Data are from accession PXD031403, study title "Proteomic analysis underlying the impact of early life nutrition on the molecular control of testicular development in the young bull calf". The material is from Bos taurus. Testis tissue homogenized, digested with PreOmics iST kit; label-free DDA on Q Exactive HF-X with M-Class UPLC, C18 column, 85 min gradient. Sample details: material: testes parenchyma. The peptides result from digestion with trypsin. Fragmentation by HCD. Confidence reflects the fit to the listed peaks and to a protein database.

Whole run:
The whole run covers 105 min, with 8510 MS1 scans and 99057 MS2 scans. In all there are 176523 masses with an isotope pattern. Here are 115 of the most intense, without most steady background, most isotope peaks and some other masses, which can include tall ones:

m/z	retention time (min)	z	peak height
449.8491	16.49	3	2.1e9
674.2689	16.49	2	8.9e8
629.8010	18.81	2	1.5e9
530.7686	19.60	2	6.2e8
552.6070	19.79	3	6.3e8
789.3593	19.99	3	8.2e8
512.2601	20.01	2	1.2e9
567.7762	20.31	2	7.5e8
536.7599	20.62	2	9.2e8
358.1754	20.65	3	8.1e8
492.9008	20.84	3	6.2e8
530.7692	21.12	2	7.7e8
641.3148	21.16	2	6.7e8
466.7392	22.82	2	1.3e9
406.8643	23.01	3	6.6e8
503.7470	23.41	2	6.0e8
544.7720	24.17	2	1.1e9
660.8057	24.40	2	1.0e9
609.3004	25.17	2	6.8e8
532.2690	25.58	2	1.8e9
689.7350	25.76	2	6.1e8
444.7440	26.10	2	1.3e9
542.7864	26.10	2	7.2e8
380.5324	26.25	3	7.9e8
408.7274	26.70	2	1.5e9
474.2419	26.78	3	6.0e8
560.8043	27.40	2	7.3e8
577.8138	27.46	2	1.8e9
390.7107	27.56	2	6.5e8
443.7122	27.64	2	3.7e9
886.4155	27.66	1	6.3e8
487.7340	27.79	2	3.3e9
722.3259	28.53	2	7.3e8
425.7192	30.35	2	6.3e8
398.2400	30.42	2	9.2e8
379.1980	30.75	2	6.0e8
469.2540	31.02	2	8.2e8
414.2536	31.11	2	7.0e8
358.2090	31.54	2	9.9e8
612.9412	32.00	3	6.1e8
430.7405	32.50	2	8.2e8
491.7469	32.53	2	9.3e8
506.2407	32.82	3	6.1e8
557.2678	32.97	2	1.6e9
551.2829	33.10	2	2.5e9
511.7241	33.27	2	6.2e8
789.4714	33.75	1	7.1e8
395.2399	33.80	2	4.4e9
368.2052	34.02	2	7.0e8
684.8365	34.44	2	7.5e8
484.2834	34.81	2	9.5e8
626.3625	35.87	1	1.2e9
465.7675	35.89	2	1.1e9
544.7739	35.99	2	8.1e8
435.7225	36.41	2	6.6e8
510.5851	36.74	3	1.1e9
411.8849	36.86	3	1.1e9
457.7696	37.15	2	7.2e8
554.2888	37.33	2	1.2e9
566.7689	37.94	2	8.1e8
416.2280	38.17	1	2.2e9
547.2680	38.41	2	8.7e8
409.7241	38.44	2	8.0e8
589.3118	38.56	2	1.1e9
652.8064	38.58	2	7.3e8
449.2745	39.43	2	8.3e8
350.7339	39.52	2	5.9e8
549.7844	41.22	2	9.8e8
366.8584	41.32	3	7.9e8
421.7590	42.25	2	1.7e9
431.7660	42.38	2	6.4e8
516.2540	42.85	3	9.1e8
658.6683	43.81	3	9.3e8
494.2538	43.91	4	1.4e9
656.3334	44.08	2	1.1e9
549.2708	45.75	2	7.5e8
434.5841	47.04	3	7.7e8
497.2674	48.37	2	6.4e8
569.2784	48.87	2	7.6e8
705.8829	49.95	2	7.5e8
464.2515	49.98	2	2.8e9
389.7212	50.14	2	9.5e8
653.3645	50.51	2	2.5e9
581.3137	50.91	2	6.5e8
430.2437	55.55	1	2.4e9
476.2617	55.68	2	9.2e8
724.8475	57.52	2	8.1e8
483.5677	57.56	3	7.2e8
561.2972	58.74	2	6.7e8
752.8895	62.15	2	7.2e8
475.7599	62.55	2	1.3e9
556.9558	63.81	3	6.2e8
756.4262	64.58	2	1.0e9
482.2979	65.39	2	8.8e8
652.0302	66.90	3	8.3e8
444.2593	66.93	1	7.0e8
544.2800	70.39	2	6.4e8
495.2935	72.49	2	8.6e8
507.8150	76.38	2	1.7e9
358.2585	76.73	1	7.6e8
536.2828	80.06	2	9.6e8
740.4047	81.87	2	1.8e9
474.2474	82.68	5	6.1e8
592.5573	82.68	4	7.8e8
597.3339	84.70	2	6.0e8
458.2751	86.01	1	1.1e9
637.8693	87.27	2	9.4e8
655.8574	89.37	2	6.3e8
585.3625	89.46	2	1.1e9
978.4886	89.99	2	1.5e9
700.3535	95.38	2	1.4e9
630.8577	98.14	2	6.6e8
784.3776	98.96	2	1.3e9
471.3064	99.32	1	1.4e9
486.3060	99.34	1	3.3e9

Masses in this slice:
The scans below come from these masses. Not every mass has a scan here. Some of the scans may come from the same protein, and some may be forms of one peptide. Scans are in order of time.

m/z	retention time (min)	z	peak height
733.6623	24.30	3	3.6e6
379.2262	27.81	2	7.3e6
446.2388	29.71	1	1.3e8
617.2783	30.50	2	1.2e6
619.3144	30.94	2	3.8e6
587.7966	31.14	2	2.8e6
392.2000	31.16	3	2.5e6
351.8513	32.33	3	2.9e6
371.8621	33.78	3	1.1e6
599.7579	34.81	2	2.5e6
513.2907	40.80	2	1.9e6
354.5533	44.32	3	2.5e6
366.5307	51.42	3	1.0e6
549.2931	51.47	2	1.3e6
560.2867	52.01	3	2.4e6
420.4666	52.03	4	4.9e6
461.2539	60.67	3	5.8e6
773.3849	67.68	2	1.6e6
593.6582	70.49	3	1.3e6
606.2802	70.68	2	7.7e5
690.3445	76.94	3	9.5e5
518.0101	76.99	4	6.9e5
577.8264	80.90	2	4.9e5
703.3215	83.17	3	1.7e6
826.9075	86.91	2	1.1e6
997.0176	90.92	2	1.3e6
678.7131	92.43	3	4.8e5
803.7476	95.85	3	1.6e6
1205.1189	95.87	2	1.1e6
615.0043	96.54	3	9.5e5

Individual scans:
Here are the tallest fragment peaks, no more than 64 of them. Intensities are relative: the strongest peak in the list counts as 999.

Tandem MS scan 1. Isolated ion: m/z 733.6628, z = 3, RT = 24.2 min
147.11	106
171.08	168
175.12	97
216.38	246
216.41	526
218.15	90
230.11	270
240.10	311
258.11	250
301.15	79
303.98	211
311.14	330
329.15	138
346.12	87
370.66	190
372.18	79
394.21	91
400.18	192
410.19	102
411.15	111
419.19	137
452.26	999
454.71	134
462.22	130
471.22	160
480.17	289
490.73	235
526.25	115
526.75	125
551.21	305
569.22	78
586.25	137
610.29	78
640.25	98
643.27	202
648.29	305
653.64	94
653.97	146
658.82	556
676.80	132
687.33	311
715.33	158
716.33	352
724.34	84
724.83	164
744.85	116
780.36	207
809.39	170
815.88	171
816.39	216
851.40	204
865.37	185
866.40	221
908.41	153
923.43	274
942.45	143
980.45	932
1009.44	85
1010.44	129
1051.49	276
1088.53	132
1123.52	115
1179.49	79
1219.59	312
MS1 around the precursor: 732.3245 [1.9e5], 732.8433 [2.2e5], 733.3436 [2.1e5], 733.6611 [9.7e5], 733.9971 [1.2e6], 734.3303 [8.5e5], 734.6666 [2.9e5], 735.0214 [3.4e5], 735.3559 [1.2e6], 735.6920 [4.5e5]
Proposed sequence: unknown

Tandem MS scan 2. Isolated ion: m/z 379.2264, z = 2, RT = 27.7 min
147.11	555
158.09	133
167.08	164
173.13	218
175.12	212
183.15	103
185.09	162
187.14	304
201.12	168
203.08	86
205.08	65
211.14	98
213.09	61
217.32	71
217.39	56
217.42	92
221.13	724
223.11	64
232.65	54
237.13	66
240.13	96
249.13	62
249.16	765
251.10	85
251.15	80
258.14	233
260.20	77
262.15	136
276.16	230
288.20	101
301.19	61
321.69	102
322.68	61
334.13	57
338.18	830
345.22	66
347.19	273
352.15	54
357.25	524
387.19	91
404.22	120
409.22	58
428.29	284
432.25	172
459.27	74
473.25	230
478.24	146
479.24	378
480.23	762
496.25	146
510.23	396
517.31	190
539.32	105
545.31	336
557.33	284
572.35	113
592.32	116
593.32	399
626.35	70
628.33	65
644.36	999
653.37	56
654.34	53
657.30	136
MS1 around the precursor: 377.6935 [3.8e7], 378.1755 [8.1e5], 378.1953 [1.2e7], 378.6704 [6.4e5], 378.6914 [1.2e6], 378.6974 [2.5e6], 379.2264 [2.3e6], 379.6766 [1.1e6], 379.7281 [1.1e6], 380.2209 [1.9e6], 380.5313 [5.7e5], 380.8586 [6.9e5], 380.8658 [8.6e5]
Proposed sequence: LSEAPLK, probability 99%
Source protein: UDP-glucose ceramide glucosyltransferase-like 1 (UGGT2, A0AAA9RVW3)
Peak assignments:
147.11 → y1
173.13 → a2
201.12 → b2
260.20 → y2
322.68 → y6(2+)
357.25 → y3
428.29 → y4
539.32 → y5-18
557.33 → y5
626.35 → y6-18
644.36 → y6

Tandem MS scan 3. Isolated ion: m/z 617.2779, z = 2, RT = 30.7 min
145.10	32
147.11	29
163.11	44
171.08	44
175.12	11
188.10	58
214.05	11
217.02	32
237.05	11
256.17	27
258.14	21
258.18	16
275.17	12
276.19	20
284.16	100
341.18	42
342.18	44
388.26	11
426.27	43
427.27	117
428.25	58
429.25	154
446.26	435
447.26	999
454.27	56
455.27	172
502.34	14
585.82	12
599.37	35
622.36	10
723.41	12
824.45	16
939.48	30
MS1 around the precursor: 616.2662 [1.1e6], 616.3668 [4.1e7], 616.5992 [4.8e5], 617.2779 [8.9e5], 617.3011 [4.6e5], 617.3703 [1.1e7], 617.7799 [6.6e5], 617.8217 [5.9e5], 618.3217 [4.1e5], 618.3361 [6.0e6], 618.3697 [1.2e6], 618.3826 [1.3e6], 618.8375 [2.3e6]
Proposed sequence: M(ox)M(ox)DTTAYLQK, probability 90%
Source protein: UDP-glucose ceramide glucosyltransferase-like 1 (UGGT2, A0AAA9RVW3)
Peak assignments:
147.11 → y1
258.14 → y2-17
275.17 → y2
388.26 → y3
622.36 → y5
723.41 → y6
824.45 → y7
939.48 → y8

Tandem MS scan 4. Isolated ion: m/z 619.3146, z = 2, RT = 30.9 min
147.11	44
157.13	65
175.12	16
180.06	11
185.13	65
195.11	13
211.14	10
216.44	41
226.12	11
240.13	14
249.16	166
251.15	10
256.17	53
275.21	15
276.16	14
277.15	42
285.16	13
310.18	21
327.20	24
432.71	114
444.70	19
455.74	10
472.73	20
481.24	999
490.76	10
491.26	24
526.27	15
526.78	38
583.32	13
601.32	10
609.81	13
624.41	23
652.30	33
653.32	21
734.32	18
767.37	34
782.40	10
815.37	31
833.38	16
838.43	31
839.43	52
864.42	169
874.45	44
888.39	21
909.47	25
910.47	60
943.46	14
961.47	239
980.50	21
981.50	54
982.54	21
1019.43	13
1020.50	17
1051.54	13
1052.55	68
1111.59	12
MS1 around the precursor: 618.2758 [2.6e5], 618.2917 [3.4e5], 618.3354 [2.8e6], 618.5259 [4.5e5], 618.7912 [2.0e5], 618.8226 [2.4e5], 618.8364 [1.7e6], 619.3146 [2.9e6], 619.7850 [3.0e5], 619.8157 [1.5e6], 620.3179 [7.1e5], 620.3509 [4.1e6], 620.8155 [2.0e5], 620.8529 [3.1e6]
Proposed sequence: LYPPNSQQYK, probability 99%
Source protein: Elongator complex protein 1 (ELP1, A0A3Q1M6R3)
Peak assignments:
147.11 → y1
195.11 → internal-PP
249.16 → a2
277.15 → b2
310.18 → y2
432.71 → y7(2+)
472.73 → y8-17(2+)
481.24 → y8(2+)
652.30 → internal-PPNSQQ
767.37 → y6
864.42 → y7
943.46 → y8-18
961.47 → y8

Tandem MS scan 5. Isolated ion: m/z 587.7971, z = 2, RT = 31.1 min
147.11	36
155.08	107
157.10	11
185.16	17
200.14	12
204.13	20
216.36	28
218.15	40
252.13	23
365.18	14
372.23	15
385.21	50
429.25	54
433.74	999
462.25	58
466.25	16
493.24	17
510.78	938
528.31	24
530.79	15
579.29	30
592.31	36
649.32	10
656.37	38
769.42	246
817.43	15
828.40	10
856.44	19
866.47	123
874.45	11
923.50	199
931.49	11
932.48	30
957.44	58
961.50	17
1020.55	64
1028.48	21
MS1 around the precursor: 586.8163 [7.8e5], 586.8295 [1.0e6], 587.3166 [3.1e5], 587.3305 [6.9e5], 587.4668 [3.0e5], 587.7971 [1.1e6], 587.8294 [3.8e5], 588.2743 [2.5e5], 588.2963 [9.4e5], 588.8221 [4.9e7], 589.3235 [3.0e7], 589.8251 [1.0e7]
Proposed sequence: NEIREWEAK, probability 90%
Source protein: Sorting nexin-2 (SNX2, Q2TBW7)
Peak assignments:
147.11 → y1
200.14 → y2-18
218.15 → y2
466.25 → y7(2+)
579.29 → precursor-17(2+)
828.40 → b6
931.49 → y7
957.44 → b7
1028.48 → b8

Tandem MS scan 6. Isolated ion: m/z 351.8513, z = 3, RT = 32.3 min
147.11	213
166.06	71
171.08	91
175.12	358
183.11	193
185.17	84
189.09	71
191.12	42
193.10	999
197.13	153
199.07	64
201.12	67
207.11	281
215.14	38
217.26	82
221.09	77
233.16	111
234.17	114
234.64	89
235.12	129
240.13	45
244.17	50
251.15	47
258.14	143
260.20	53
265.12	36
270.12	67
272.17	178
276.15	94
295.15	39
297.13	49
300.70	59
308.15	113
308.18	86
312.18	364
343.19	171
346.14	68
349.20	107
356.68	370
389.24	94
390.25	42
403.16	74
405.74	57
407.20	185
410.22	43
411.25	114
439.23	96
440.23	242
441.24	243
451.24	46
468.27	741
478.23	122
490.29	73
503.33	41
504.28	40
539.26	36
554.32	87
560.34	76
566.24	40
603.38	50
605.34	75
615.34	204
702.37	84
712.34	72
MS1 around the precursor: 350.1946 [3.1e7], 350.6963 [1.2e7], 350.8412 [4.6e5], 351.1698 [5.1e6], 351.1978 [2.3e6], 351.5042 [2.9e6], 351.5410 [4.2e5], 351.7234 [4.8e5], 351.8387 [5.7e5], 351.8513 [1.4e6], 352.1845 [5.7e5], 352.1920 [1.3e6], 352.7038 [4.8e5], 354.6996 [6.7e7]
Proposed sequence: EVIPHMAEK, probability 90%
Source protein: UDP-glucose ceramide glucosyltransferase-like 1 (UGGT2, A0AAA9RVW3)
Peak assignments:
147.11 → y1
201.12 → a2
258.14 → y2-18
276.15 → y2
308.15 → y5(2+)
356.68 → y6(2+)
478.23 → y4
712.34 → y6

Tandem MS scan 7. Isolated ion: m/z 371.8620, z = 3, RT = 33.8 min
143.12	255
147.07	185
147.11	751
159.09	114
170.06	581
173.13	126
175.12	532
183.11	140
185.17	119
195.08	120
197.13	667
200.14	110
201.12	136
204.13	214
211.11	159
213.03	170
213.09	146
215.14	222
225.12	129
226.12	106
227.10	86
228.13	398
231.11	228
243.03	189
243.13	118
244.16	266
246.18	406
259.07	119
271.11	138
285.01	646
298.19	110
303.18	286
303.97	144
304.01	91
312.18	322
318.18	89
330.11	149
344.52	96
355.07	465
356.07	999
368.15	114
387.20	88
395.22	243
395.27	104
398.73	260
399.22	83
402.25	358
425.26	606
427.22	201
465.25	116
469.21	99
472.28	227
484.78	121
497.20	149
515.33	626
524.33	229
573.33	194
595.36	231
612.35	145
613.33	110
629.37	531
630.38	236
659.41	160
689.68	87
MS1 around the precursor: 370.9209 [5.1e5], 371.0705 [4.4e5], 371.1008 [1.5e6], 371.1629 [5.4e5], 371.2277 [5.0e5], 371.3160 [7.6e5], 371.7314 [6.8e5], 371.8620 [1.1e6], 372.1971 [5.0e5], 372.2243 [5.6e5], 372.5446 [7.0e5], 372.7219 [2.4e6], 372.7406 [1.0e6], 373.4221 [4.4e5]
Proposed sequence: ELEM(ox)AVLHR, probability 99%
Source protein: UDP-glucose ceramide glucosyltransferase-like 1 (UGGT2, A0AAA9RVW3)
Peak assignments:
175.12 → y1
215.14 → a2
225.12 → b2-18
243.13 → b2
298.19 → y5(2+)
312.18 → y2
425.26 → y3
427.22 → y7-18(2+)
524.33 → y4
595.36 → y5

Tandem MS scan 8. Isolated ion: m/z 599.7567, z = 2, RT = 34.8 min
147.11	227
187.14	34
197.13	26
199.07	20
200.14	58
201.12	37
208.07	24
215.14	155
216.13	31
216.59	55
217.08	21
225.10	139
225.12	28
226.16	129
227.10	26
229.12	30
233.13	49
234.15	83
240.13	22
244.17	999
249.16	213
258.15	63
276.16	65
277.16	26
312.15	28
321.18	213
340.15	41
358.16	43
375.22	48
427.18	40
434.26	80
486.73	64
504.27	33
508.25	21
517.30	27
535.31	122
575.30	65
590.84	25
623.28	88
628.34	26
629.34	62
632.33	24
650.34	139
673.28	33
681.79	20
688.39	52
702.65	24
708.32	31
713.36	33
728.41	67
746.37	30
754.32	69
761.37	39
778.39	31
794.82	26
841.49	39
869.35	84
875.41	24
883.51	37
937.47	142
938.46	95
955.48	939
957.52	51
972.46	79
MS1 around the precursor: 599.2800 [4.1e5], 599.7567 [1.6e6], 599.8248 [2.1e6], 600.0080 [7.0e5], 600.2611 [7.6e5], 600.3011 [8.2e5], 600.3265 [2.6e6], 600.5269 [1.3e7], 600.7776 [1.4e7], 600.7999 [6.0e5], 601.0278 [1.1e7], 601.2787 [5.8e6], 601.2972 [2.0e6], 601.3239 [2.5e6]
Proposed sequence: ESIDMGMNSSK, probability 99%
Source protein: Adrenodoxin, mitochondrial (FDX1, P00257)
Peak assignments:
147.11 → y1
199.07 → b2-18
216.13 → y2-18
217.08 → b2
234.15 → y2
312.15 → b3-18
321.18 → y3
427.18 → b4-18
623.28 → y6
754.32 → y7
869.35 → y8
Further peaks fit a co-eluting peptide: EIDLVNRDPK [z=2] - y2 244.17, b3 358.16, y5 629.34, y6 728.41, y7 841.49, b8 955.48

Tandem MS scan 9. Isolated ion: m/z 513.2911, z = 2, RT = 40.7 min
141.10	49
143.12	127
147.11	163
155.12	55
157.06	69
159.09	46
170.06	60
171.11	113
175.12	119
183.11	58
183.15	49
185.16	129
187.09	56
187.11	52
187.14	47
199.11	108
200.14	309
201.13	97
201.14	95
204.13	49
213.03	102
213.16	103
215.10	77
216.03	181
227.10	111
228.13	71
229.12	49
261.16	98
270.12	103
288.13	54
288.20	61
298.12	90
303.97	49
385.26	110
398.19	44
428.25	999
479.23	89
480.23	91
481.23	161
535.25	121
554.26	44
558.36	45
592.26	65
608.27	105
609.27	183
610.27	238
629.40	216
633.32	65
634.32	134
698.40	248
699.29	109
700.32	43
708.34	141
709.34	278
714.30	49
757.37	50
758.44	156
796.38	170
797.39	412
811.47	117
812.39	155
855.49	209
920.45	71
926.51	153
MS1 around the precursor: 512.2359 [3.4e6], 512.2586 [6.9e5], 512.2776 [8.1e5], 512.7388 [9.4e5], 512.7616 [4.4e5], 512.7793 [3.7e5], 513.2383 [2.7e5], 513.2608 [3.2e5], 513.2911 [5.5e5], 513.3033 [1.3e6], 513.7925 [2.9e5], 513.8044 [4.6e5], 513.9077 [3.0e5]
Proposed sequence: VDLGQQPLR, probability 90%
Source protein: Extended synaptotagmin-2 (ESYT2, A0AAA9SS32)
Peak assignments:
175.12 → y1
187.11 → a2
215.10 → b2
288.20 → y2
385.26 → y3
698.40 → y6
811.47 → y7
926.51 → y8

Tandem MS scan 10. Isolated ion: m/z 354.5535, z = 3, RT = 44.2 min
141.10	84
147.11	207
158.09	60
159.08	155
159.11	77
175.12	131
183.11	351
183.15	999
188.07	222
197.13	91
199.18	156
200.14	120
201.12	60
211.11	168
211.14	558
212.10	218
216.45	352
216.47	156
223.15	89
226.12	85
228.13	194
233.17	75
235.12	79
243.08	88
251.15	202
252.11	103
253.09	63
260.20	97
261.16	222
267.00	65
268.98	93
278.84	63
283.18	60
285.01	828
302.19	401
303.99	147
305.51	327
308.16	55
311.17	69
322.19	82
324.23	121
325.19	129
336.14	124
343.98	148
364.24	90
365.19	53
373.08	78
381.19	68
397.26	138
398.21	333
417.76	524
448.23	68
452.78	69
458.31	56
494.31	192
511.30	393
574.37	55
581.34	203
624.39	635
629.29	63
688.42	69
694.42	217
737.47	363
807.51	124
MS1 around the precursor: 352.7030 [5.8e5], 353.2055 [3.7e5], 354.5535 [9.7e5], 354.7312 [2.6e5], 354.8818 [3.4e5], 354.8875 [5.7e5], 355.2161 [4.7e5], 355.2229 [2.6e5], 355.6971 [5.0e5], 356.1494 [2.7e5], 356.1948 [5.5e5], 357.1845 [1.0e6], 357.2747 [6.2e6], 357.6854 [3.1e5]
Proposed sequence: INPLILHNK, probability 99%
Source protein: UDP-glucose ceramide glucosyltransferase-like 1 (UGGT2, A0AAA9RVW3)
Peak assignments:
147.11 → y1
200.14 → a2
211.11 → b2-17
228.13 → b2
261.16 → y2
278.84 → y7(3+)
308.16 → b3-17
324.23 → internal-PLI
325.19 → b3
364.24 → internal-ILH
365.19 → internal-LHN
381.19 → y3-17
398.21 → y3
417.76 → y7(2+)
511.30 → y4
574.37 → internal-PLILH
624.39 → y5
737.47 → y6

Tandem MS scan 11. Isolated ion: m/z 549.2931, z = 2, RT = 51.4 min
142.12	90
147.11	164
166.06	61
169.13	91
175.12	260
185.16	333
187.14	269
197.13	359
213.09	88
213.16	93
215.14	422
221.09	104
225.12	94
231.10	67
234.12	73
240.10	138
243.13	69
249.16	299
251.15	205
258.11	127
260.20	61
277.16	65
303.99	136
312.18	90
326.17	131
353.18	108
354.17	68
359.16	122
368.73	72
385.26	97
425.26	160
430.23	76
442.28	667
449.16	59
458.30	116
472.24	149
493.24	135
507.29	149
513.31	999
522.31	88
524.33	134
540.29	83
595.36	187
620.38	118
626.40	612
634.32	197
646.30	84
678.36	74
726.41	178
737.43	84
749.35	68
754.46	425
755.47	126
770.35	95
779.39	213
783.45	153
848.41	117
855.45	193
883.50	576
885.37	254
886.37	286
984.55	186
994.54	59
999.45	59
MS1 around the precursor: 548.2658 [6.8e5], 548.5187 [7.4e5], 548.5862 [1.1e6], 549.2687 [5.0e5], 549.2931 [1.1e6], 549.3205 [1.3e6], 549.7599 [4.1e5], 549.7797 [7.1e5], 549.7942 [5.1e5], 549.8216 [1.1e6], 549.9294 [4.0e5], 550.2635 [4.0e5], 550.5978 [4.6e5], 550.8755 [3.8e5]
Compared with scan 7, this peptide measures about 15.99 Da lighter. The peaks in common include scan 7's b2, y1, y2, y3, y4 and y5.
Proposed sequence: ELEMAVLHR, probability 99%
Source protein: UDP-glucose ceramide glucosyltransferase-like 1 (UGGT2, A0AAA9RVW3)
Peak assignments:
175.12 → y1
215.14 → a2
225.12 → b2-18
243.13 → b2
312.18 → y2
354.17 → b3-18
425.26 → y3
524.33 → y4
595.36 → y5
726.41 → y6
855.45 → y7
Further peaks fit a co-eluting peptide: LTEQLAGPLR [z=2] - y3 385.26, y4 442.28, b4 472.24, y5 513.31, y6 626.40, y7 754.46, y8 883.50, y9 984.55

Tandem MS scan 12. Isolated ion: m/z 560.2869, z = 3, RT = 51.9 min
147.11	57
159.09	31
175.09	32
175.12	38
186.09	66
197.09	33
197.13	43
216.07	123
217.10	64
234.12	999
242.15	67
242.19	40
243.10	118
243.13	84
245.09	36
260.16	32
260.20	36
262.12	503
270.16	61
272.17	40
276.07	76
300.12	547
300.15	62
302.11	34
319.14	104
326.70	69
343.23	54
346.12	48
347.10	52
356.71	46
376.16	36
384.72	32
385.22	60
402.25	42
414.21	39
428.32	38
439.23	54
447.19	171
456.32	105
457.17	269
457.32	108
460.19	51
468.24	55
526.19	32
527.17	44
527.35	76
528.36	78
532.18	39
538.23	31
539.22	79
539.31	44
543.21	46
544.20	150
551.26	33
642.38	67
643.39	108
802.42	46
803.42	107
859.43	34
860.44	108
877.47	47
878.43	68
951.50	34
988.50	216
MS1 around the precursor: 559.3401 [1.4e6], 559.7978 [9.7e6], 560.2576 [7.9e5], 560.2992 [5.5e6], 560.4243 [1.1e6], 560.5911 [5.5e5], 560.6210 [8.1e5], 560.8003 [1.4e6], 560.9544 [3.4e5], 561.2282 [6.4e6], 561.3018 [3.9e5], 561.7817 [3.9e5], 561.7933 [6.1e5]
Proposed sequence: LYHWQSPDIHQVR, probability 90%
Source protein: GDP-fucose protein O-fucosyltransferase 2 (pofut2, Q7YRE5)
Peak assignments:
159.09 → imm. W
175.12 → y1
270.16 → y4(2+)
326.70 → y5(2+)
385.22 → y3-17
414.21 → b3
468.24 → y11(3+)
539.31 → y4
951.50 → y8
Further peaks fit a co-eluting peptide: KITIADC(cam)GQI [z=2] - b2 242.19, y2 260.16, b3 343.23, b4 456.32, b5 527.35, b6 642.38, b7 802.42, b8 859.43

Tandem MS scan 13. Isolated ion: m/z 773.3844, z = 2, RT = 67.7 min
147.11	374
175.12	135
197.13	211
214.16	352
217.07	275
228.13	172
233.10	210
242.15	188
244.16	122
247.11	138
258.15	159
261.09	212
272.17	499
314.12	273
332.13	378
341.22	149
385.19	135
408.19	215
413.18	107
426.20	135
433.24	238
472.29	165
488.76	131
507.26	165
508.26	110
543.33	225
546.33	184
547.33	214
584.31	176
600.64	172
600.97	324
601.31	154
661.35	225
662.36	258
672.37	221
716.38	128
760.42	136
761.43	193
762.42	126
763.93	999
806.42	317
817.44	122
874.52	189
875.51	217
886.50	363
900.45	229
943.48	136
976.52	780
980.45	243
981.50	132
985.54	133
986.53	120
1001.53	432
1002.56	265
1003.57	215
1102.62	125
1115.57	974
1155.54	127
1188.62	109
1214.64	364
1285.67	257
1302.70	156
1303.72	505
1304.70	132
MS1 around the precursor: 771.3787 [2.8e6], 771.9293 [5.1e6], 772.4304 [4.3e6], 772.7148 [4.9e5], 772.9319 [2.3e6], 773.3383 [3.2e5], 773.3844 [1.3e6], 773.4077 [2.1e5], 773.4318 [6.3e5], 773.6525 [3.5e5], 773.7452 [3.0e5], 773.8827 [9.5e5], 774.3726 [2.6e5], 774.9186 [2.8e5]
Proposed sequence: EMAVNDLTEASIPR, probability 99%
Source protein: Motile sperm domain containing 2 (MOSPD2, A0AAA9T770)
Peak assignments:
175.12 → y1
233.10 → a2
261.09 → b2
272.17 → y2
314.12 → b3-18
332.13 → b3
413.18 → b4-18
472.29 → y4
543.33 → y5
672.37 → y6
886.50 → y8
1001.53 → y9
1115.57 → y10
1214.64 → y11
1285.67 → y12
Further peaks fit a co-eluting peptide: QLGGSVQLVDIGTQK [z=2] - y1 147.11, b2 242.15, y4 433.24, y5 546.33, y6 661.35, y7 760.42

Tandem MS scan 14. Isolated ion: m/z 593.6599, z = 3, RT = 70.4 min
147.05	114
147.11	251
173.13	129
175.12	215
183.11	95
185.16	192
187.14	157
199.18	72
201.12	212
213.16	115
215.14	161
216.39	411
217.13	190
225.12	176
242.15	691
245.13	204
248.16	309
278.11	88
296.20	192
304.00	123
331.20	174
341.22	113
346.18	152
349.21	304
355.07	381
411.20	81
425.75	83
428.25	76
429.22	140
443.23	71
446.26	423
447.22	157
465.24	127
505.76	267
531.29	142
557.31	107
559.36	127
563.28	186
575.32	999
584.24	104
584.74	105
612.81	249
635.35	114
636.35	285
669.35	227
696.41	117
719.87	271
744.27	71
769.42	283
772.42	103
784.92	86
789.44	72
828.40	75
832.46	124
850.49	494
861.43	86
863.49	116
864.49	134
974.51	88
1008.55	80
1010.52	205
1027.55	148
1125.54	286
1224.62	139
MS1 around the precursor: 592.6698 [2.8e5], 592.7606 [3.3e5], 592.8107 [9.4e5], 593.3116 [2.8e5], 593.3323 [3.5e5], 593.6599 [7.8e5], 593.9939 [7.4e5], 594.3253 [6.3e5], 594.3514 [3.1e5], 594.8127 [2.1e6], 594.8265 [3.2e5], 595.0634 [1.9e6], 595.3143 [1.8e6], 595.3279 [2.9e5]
Proposed sequence: LQVTLVDC(cam)PGHASLIR, probability 99%
Source protein: Selenocysteine-specific elongation factor (EEFSEC, A3KN48)
Peak assignments:
175.12 → y1
225.12 → b2-17
242.15 → b2
341.22 → b3
425.75 → y8(2+)
505.76 → y9(2+)
559.36 → y5
563.28 → y10(2+)
612.81 → y11(2+)
669.35 → y12(2+)
696.41 → y6
719.87 → y13(2+)
769.42 → y14(2+)
850.49 → y8
1010.52 → y9
1125.54 → y10
1224.62 → y11

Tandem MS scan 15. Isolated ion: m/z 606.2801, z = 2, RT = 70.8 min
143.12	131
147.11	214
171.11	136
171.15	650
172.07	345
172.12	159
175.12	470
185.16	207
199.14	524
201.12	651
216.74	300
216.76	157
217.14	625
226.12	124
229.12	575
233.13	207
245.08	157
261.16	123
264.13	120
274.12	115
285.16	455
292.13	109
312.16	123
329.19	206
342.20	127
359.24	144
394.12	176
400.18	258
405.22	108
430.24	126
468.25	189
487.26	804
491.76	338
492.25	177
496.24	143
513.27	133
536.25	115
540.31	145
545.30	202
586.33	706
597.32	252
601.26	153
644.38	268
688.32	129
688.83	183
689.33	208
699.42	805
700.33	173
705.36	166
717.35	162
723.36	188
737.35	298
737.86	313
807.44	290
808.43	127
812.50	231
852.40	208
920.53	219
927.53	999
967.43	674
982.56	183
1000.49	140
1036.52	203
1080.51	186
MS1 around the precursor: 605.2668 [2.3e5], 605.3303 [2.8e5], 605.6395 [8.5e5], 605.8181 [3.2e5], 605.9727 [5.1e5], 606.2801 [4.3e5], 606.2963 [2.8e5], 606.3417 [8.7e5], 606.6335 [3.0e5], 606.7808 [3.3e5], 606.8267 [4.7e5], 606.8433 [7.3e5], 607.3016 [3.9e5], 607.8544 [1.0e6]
Proposed sequence: MLDESFQWR, probability 90%
Source protein: Motile sperm domain containing 2 (MOSPD2, A0AAA9T770)
Peak assignments:
175.12 → y1
217.14 → a2
723.36 → y5
852.40 → y6
967.43 → y7
1080.51 → y8
Further peaks fit a co-eluting peptide: NGIDILVGTPGR [z=2] - b2 172.07, b3 285.16, y3 329.19, b4 400.18, y4 430.24, y5 487.26, b5 513.27, y6 586.33, y7 699.42, y8 812.50, y9 927.53

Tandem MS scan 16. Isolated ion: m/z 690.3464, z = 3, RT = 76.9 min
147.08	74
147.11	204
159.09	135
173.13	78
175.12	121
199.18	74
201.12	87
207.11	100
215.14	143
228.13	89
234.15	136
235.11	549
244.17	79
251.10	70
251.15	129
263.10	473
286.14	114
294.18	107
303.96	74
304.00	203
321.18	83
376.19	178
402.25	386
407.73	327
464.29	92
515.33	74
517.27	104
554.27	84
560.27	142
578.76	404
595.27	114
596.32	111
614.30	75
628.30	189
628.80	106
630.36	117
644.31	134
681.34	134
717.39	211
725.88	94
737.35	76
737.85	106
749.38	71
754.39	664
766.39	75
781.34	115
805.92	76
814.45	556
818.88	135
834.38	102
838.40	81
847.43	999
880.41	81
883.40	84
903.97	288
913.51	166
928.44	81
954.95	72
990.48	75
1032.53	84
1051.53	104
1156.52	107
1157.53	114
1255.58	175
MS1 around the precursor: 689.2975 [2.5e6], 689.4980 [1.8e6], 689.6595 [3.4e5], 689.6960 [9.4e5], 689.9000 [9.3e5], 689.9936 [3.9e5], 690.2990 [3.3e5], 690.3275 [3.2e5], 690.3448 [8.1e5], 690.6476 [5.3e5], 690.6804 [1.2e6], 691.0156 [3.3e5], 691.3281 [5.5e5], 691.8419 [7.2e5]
Proposed sequence: DFIWGHREDVPSLDGAVR, probability 99%
Source protein: GDP-fucose protein O-fucosyltransferase 2 (pofut2, Q7YRE5)
Peak assignments:
159.09 → imm. W
173.13 → internal-SL-28
175.12 → y1
201.12 → internal-SL
228.13 → internal-GAV
235.11 → a2
263.10 → b2
286.14 → internal-LDG
376.19 → b3
402.25 → y4
407.73 → y8(2+)
517.27 → y5
578.76 → b9(2+)
628.30 → b10(2+)
630.36 → y6
717.39 → y7
725.88 → y13(2+)
754.39 → y14(2+)
814.45 → y8
847.43 → y15(2+)
903.97 → y16(2+)
913.51 → y9
1156.52 → b9
1157.53 → b9 isotope
1255.58 → b10

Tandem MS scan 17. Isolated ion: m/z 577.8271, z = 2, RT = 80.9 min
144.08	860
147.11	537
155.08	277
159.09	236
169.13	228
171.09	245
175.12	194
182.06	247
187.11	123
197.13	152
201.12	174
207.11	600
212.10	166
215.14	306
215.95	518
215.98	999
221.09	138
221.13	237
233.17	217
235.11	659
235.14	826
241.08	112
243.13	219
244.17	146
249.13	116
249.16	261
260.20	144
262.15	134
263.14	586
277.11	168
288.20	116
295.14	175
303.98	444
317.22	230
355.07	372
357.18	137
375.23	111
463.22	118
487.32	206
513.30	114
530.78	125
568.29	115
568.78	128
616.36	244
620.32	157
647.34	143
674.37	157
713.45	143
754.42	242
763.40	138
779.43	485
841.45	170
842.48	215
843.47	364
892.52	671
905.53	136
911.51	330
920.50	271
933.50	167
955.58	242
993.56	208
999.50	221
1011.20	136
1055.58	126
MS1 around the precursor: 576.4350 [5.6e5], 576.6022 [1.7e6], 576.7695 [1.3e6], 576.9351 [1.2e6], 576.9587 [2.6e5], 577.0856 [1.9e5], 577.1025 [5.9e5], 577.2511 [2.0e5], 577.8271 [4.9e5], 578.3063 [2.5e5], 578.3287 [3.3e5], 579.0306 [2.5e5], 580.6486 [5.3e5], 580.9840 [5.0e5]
Proposed sequence: VYLYEGLLGK, probability 98%
Source protein: MAP kinase-activating death domain protein (MADD, A0AAA9S140)
Peak assignments:
147.11 → y1
187.11 → y2-17
235.14 → a2
244.17 → y5(2+)
263.14 → b2
317.22 → y3
463.22 → internal-LYEG
487.32 → y5
616.36 → y6
779.43 → y7
892.52 → y8
933.50 → b8-18
1055.58 → y9

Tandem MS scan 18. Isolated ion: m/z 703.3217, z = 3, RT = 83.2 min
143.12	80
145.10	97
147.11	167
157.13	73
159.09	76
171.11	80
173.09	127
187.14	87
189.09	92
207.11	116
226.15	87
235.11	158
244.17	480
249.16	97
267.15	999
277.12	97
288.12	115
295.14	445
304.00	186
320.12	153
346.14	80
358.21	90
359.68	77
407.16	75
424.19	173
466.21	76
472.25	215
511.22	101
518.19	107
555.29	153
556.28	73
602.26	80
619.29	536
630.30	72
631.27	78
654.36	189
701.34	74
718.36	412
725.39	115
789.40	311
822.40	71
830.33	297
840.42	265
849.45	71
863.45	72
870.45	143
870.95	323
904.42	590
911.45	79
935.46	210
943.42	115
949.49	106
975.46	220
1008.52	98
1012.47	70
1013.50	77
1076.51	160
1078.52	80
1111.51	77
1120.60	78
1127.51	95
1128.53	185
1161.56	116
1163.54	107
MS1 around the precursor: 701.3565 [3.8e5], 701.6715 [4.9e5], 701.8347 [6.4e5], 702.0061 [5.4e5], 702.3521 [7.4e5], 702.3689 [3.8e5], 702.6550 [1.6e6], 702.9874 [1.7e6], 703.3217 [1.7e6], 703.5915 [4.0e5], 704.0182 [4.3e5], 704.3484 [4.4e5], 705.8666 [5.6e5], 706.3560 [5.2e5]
Proposed sequence: not identified

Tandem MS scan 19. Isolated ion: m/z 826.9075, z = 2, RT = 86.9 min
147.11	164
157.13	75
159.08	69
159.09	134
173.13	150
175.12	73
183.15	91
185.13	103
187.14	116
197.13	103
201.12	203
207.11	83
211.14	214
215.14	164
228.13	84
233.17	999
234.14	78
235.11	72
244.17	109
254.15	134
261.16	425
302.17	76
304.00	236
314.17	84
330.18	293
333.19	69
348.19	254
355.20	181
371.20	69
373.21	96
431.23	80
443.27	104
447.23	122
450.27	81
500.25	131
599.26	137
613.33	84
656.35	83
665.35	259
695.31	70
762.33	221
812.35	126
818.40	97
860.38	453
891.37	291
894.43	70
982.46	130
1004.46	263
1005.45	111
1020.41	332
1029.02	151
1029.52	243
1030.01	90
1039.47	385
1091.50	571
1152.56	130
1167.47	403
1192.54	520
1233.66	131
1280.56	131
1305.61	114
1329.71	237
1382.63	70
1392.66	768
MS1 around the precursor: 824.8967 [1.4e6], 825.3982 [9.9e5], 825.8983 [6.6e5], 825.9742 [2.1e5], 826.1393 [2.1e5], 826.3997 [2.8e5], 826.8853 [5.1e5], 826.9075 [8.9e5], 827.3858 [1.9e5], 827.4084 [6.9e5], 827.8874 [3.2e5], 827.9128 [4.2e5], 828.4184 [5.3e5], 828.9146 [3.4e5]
Proposed sequence: FISLTSLEYSDYSK, probability 99%
Source protein: Translation initiation factor eIF2B subunit alpha (EIF2B1, Q0IIF2)
Peak assignments:
147.11 → y1
173.13 → internal-IS-28
187.14 → internal-LT-28
197.13 → internal-LT-18
201.12 → internal-IS
215.14 → internal-LT
233.17 → a2
234.14 → y2
261.16 → b2
302.17 → internal-SLT
330.18 → b3-18
348.19 → b3
443.27 → b4-18
599.26 → y5
762.33 → y6
818.40 → precursor-17(2+)
891.37 → y7
1004.46 → y8
1091.50 → y9
1192.54 → y10
1305.61 → y11
1392.66 → y12
Further peaks fit a co-eluting peptide: ASLTLFC(cam)PEEGDWK [z=2] - b2 159.08, y2 333.19, b4 373.21, y7 860.38, y8 1020.41, y9 1167.47, y10 1280.56

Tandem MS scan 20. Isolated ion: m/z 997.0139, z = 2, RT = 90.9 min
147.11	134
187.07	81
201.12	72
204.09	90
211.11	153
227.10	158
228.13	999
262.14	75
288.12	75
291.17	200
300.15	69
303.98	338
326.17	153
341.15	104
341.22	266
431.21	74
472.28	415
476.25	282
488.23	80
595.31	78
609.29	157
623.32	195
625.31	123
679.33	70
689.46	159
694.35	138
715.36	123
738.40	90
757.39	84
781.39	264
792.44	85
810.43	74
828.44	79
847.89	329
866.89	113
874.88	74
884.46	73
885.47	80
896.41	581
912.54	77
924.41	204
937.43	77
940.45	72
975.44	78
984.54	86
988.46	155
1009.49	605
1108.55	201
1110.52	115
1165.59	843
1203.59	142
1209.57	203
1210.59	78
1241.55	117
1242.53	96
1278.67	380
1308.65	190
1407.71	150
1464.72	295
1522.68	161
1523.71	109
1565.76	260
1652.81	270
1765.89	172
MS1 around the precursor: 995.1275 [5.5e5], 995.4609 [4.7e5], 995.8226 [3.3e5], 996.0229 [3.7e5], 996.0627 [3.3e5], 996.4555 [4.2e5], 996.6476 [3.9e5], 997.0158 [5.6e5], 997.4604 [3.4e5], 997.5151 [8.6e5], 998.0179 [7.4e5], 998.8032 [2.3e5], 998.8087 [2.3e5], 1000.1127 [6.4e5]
Proposed sequence: VQLSTGELGVIDSAFGQSGK, probability 99%
Source protein: Selenocysteine-specific elongation factor (EEFSEC, A3KN48)
Peak assignments:
147.11 → y1
187.07 → internal-GE
201.12 → internal-LS
211.11 → b2-17
228.13 → b2
288.12 → internal-TGE
291.17 → y3
300.15 → internal-GEL
341.22 → b3
476.25 → y5
623.32 → y6
694.35 → y7
715.36 → b7
781.39 → y8
810.43 → b8-18
828.44 → b8
885.47 → b9
896.41 → y9
984.54 → b10
1009.49 → y10
1108.55 → y11
1165.59 → y12
1278.67 → y13
1407.71 → y14
1464.72 → y15
1565.76 → y16
1652.81 → y17
1765.89 → y18

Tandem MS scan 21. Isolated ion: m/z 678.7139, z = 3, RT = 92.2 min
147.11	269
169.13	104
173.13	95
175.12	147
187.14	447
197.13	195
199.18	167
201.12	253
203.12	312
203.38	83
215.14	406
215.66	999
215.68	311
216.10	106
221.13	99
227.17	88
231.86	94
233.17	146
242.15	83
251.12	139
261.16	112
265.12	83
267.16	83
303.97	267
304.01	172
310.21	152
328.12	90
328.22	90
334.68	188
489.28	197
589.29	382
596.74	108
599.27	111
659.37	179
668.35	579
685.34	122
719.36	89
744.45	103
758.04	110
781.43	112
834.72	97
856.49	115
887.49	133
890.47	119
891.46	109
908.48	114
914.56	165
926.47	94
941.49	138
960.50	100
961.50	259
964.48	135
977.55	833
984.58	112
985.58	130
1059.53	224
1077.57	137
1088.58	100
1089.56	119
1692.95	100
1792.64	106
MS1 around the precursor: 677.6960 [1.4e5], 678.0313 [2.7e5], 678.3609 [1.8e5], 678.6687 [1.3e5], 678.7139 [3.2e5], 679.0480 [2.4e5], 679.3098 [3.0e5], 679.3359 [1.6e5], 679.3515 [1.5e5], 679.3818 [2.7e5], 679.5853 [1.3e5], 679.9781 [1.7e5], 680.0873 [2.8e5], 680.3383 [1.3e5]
Proposed sequence: TLLATVDETIPVLPASTHR, probability 90%
Source protein: Focal adhesion kinase 1 (PTK2, F1MS29)
Peak assignments:
175.12 → y1
187.14 → a2
197.13 → b2-18
215.14 → b2
310.21 → b3-18
328.22 → b3
334.68 → y6(2+)
489.28 → y9(2+)
668.35 → y6
781.43 → y7
977.55 → y9

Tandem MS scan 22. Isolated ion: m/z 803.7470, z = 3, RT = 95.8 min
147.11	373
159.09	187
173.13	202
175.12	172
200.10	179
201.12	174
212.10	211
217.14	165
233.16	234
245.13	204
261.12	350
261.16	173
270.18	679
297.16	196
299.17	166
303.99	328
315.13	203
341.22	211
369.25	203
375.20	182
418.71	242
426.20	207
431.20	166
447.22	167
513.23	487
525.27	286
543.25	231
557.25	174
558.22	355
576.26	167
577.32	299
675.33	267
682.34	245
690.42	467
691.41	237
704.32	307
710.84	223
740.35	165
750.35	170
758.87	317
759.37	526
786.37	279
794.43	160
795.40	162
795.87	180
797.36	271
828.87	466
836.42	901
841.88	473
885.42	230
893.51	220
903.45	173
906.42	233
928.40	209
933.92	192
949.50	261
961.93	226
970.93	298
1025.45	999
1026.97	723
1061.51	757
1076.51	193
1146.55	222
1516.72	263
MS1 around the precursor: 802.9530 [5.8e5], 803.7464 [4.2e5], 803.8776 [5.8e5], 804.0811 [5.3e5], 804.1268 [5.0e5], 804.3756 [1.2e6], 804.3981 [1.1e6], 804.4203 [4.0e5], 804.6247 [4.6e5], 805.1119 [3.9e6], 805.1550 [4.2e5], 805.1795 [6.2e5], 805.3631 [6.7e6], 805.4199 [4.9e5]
Proposed sequence: GVIVPAQEVPPPTVPMDYSWAR, probability 90%
Source protein: ATP-citrate synthase (ACLY, Q32PF2)
Peak assignments:
159.09 → imm. W
175.12 → y1
270.18 → b3
297.16 → internal-PAQ
369.25 → b4
426.20 → internal-PAQE
513.23 → y8(2+)
525.27 → internal-PAQEV
682.34 → y5
750.35 → y13-17(2+)
758.87 → y13(2+)
759.37 → y13(2+) isotope
794.43 → b8
797.36 → y6
893.51 → b9
928.40 → y7
1025.45 → y8
1061.51 → y19-18(2+)
1516.72 → y13

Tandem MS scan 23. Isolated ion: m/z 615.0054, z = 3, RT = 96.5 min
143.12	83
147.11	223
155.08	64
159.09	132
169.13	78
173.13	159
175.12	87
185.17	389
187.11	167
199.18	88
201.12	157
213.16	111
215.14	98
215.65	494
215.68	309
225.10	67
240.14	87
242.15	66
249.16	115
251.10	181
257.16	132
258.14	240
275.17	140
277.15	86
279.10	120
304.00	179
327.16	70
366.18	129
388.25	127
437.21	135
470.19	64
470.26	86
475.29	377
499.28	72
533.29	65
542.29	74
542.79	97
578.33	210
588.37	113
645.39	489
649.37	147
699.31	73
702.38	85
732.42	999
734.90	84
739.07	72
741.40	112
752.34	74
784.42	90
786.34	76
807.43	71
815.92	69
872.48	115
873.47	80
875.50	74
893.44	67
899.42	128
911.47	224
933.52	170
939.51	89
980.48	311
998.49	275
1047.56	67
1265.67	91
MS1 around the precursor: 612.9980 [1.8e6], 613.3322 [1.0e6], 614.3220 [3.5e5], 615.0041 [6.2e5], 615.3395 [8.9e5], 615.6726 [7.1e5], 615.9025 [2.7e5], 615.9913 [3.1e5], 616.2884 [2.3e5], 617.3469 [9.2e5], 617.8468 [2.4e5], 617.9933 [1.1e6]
Proposed sequence: VLDLHAFDSLSGISLQK, probability 99%
Source protein: Zn regulated GTPase metalloprotein activator 1 (ZNG1A, A0AAA9T844)
Peak assignments:
147.11 → y1
173.13 → internal-SL-28
185.17 → a2
201.12 → internal-SL
213.16 → b2
242.15 → internal-LQ
257.16 → y2-18
258.14 → y2-17
275.17 → y2
366.18 → internal-DLH
388.25 → y3
437.21 → internal-DLHA
475.29 → y4
578.33 → b5
588.37 → y5
645.39 → y6
649.37 → b6
732.42 → y7
815.92 → y15(2+)
911.47 → b8
980.48 → b9-18
998.49 → b9
1047.56 → y10
1265.67 → y12

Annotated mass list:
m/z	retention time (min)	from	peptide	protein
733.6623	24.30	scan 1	not assigned	-
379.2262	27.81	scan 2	LSEAPLK	UGGT2
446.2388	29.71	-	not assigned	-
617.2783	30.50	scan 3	M(ox)M(ox)DTTAYLQK	UGGT2
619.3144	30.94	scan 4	LYPPNSQQYK	ELP1
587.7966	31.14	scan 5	NEIREWEAK	SNX2
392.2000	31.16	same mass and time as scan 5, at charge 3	NEIREWEAK	SNX2
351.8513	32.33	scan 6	EVIPHMAEK	UGGT2
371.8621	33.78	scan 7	ELEM(ox)AVLHR	UGGT2
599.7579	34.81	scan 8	ESIDMGMNSSK	FDX1
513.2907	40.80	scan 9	VDLGQQPLR	ESYT2
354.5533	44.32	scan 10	INPLILHNK	UGGT2
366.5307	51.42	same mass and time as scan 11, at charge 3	ELEMAVLHR	UGGT2
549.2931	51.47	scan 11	ELEMAVLHR	UGGT2
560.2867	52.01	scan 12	LYHWQSPDIHQVR	pofut2
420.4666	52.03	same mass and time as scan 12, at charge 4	LYHWQSPDIHQVR	pofut2
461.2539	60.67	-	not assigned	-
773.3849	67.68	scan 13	EMAVNDLTEASIPR	MOSPD2
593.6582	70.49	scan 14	LQVTLVDC(cam)PGHASLIR	EEFSEC
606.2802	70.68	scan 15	MLDESFQWR	MOSPD2
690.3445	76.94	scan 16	DFIWGHREDVPSLDGAVR	pofut2
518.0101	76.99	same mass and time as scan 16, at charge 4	DFIWGHREDVPSLDGAVR	pofut2
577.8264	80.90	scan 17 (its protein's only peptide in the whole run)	VYLYEGLLGK	MADD (rests on one peptide)
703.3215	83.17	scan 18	not assigned	-
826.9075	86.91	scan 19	FISLTSLEYSDYSK	EIF2B1
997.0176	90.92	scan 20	VQLSTGELGVIDSAFGQSGK	EEFSEC
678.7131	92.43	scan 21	TLLATVDETIPVLPASTHR	PTK2
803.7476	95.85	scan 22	GVIVPAQEVPPPTVPMDYSWAR	ACLY
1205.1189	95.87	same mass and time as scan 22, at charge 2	GVIVPAQEVPPPTVPMDYSWAR	ACLY
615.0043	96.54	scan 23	VLDLHAFDSLSGISLQK	ZNG1A

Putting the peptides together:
- Scans 2, 3, 6, 7, 10 and 11: 5 peptides of UDP-glucose ceramide glucosyltransferase-like 1 (UGGT2, A0AAA9RVW3). These scans cover residues 634-652, 679-687, 1003-1009 and 1277-1285 of its 1517 residues.
- Scans 12 and 16: 2 peptides of GDP-fucose protein O-fucosyltransferase 2 (pofut2, Q7YRE5). These scans cover residues 89-101 and 297-314 of its 459 residues.
- Scans 13 and 15: 2 peptides of Motile sperm domain containing 2 (MOSPD2, A0AAA9T770). These scans cover residues 70-78 and 80-93 of its 585 residues.
- Scans 14 and 20: 2 peptides of Selenocysteine-specific elongation factor (EEFSEC, A3KN48). These scans cover residues 80-95 and 502-521 of its 589 residues.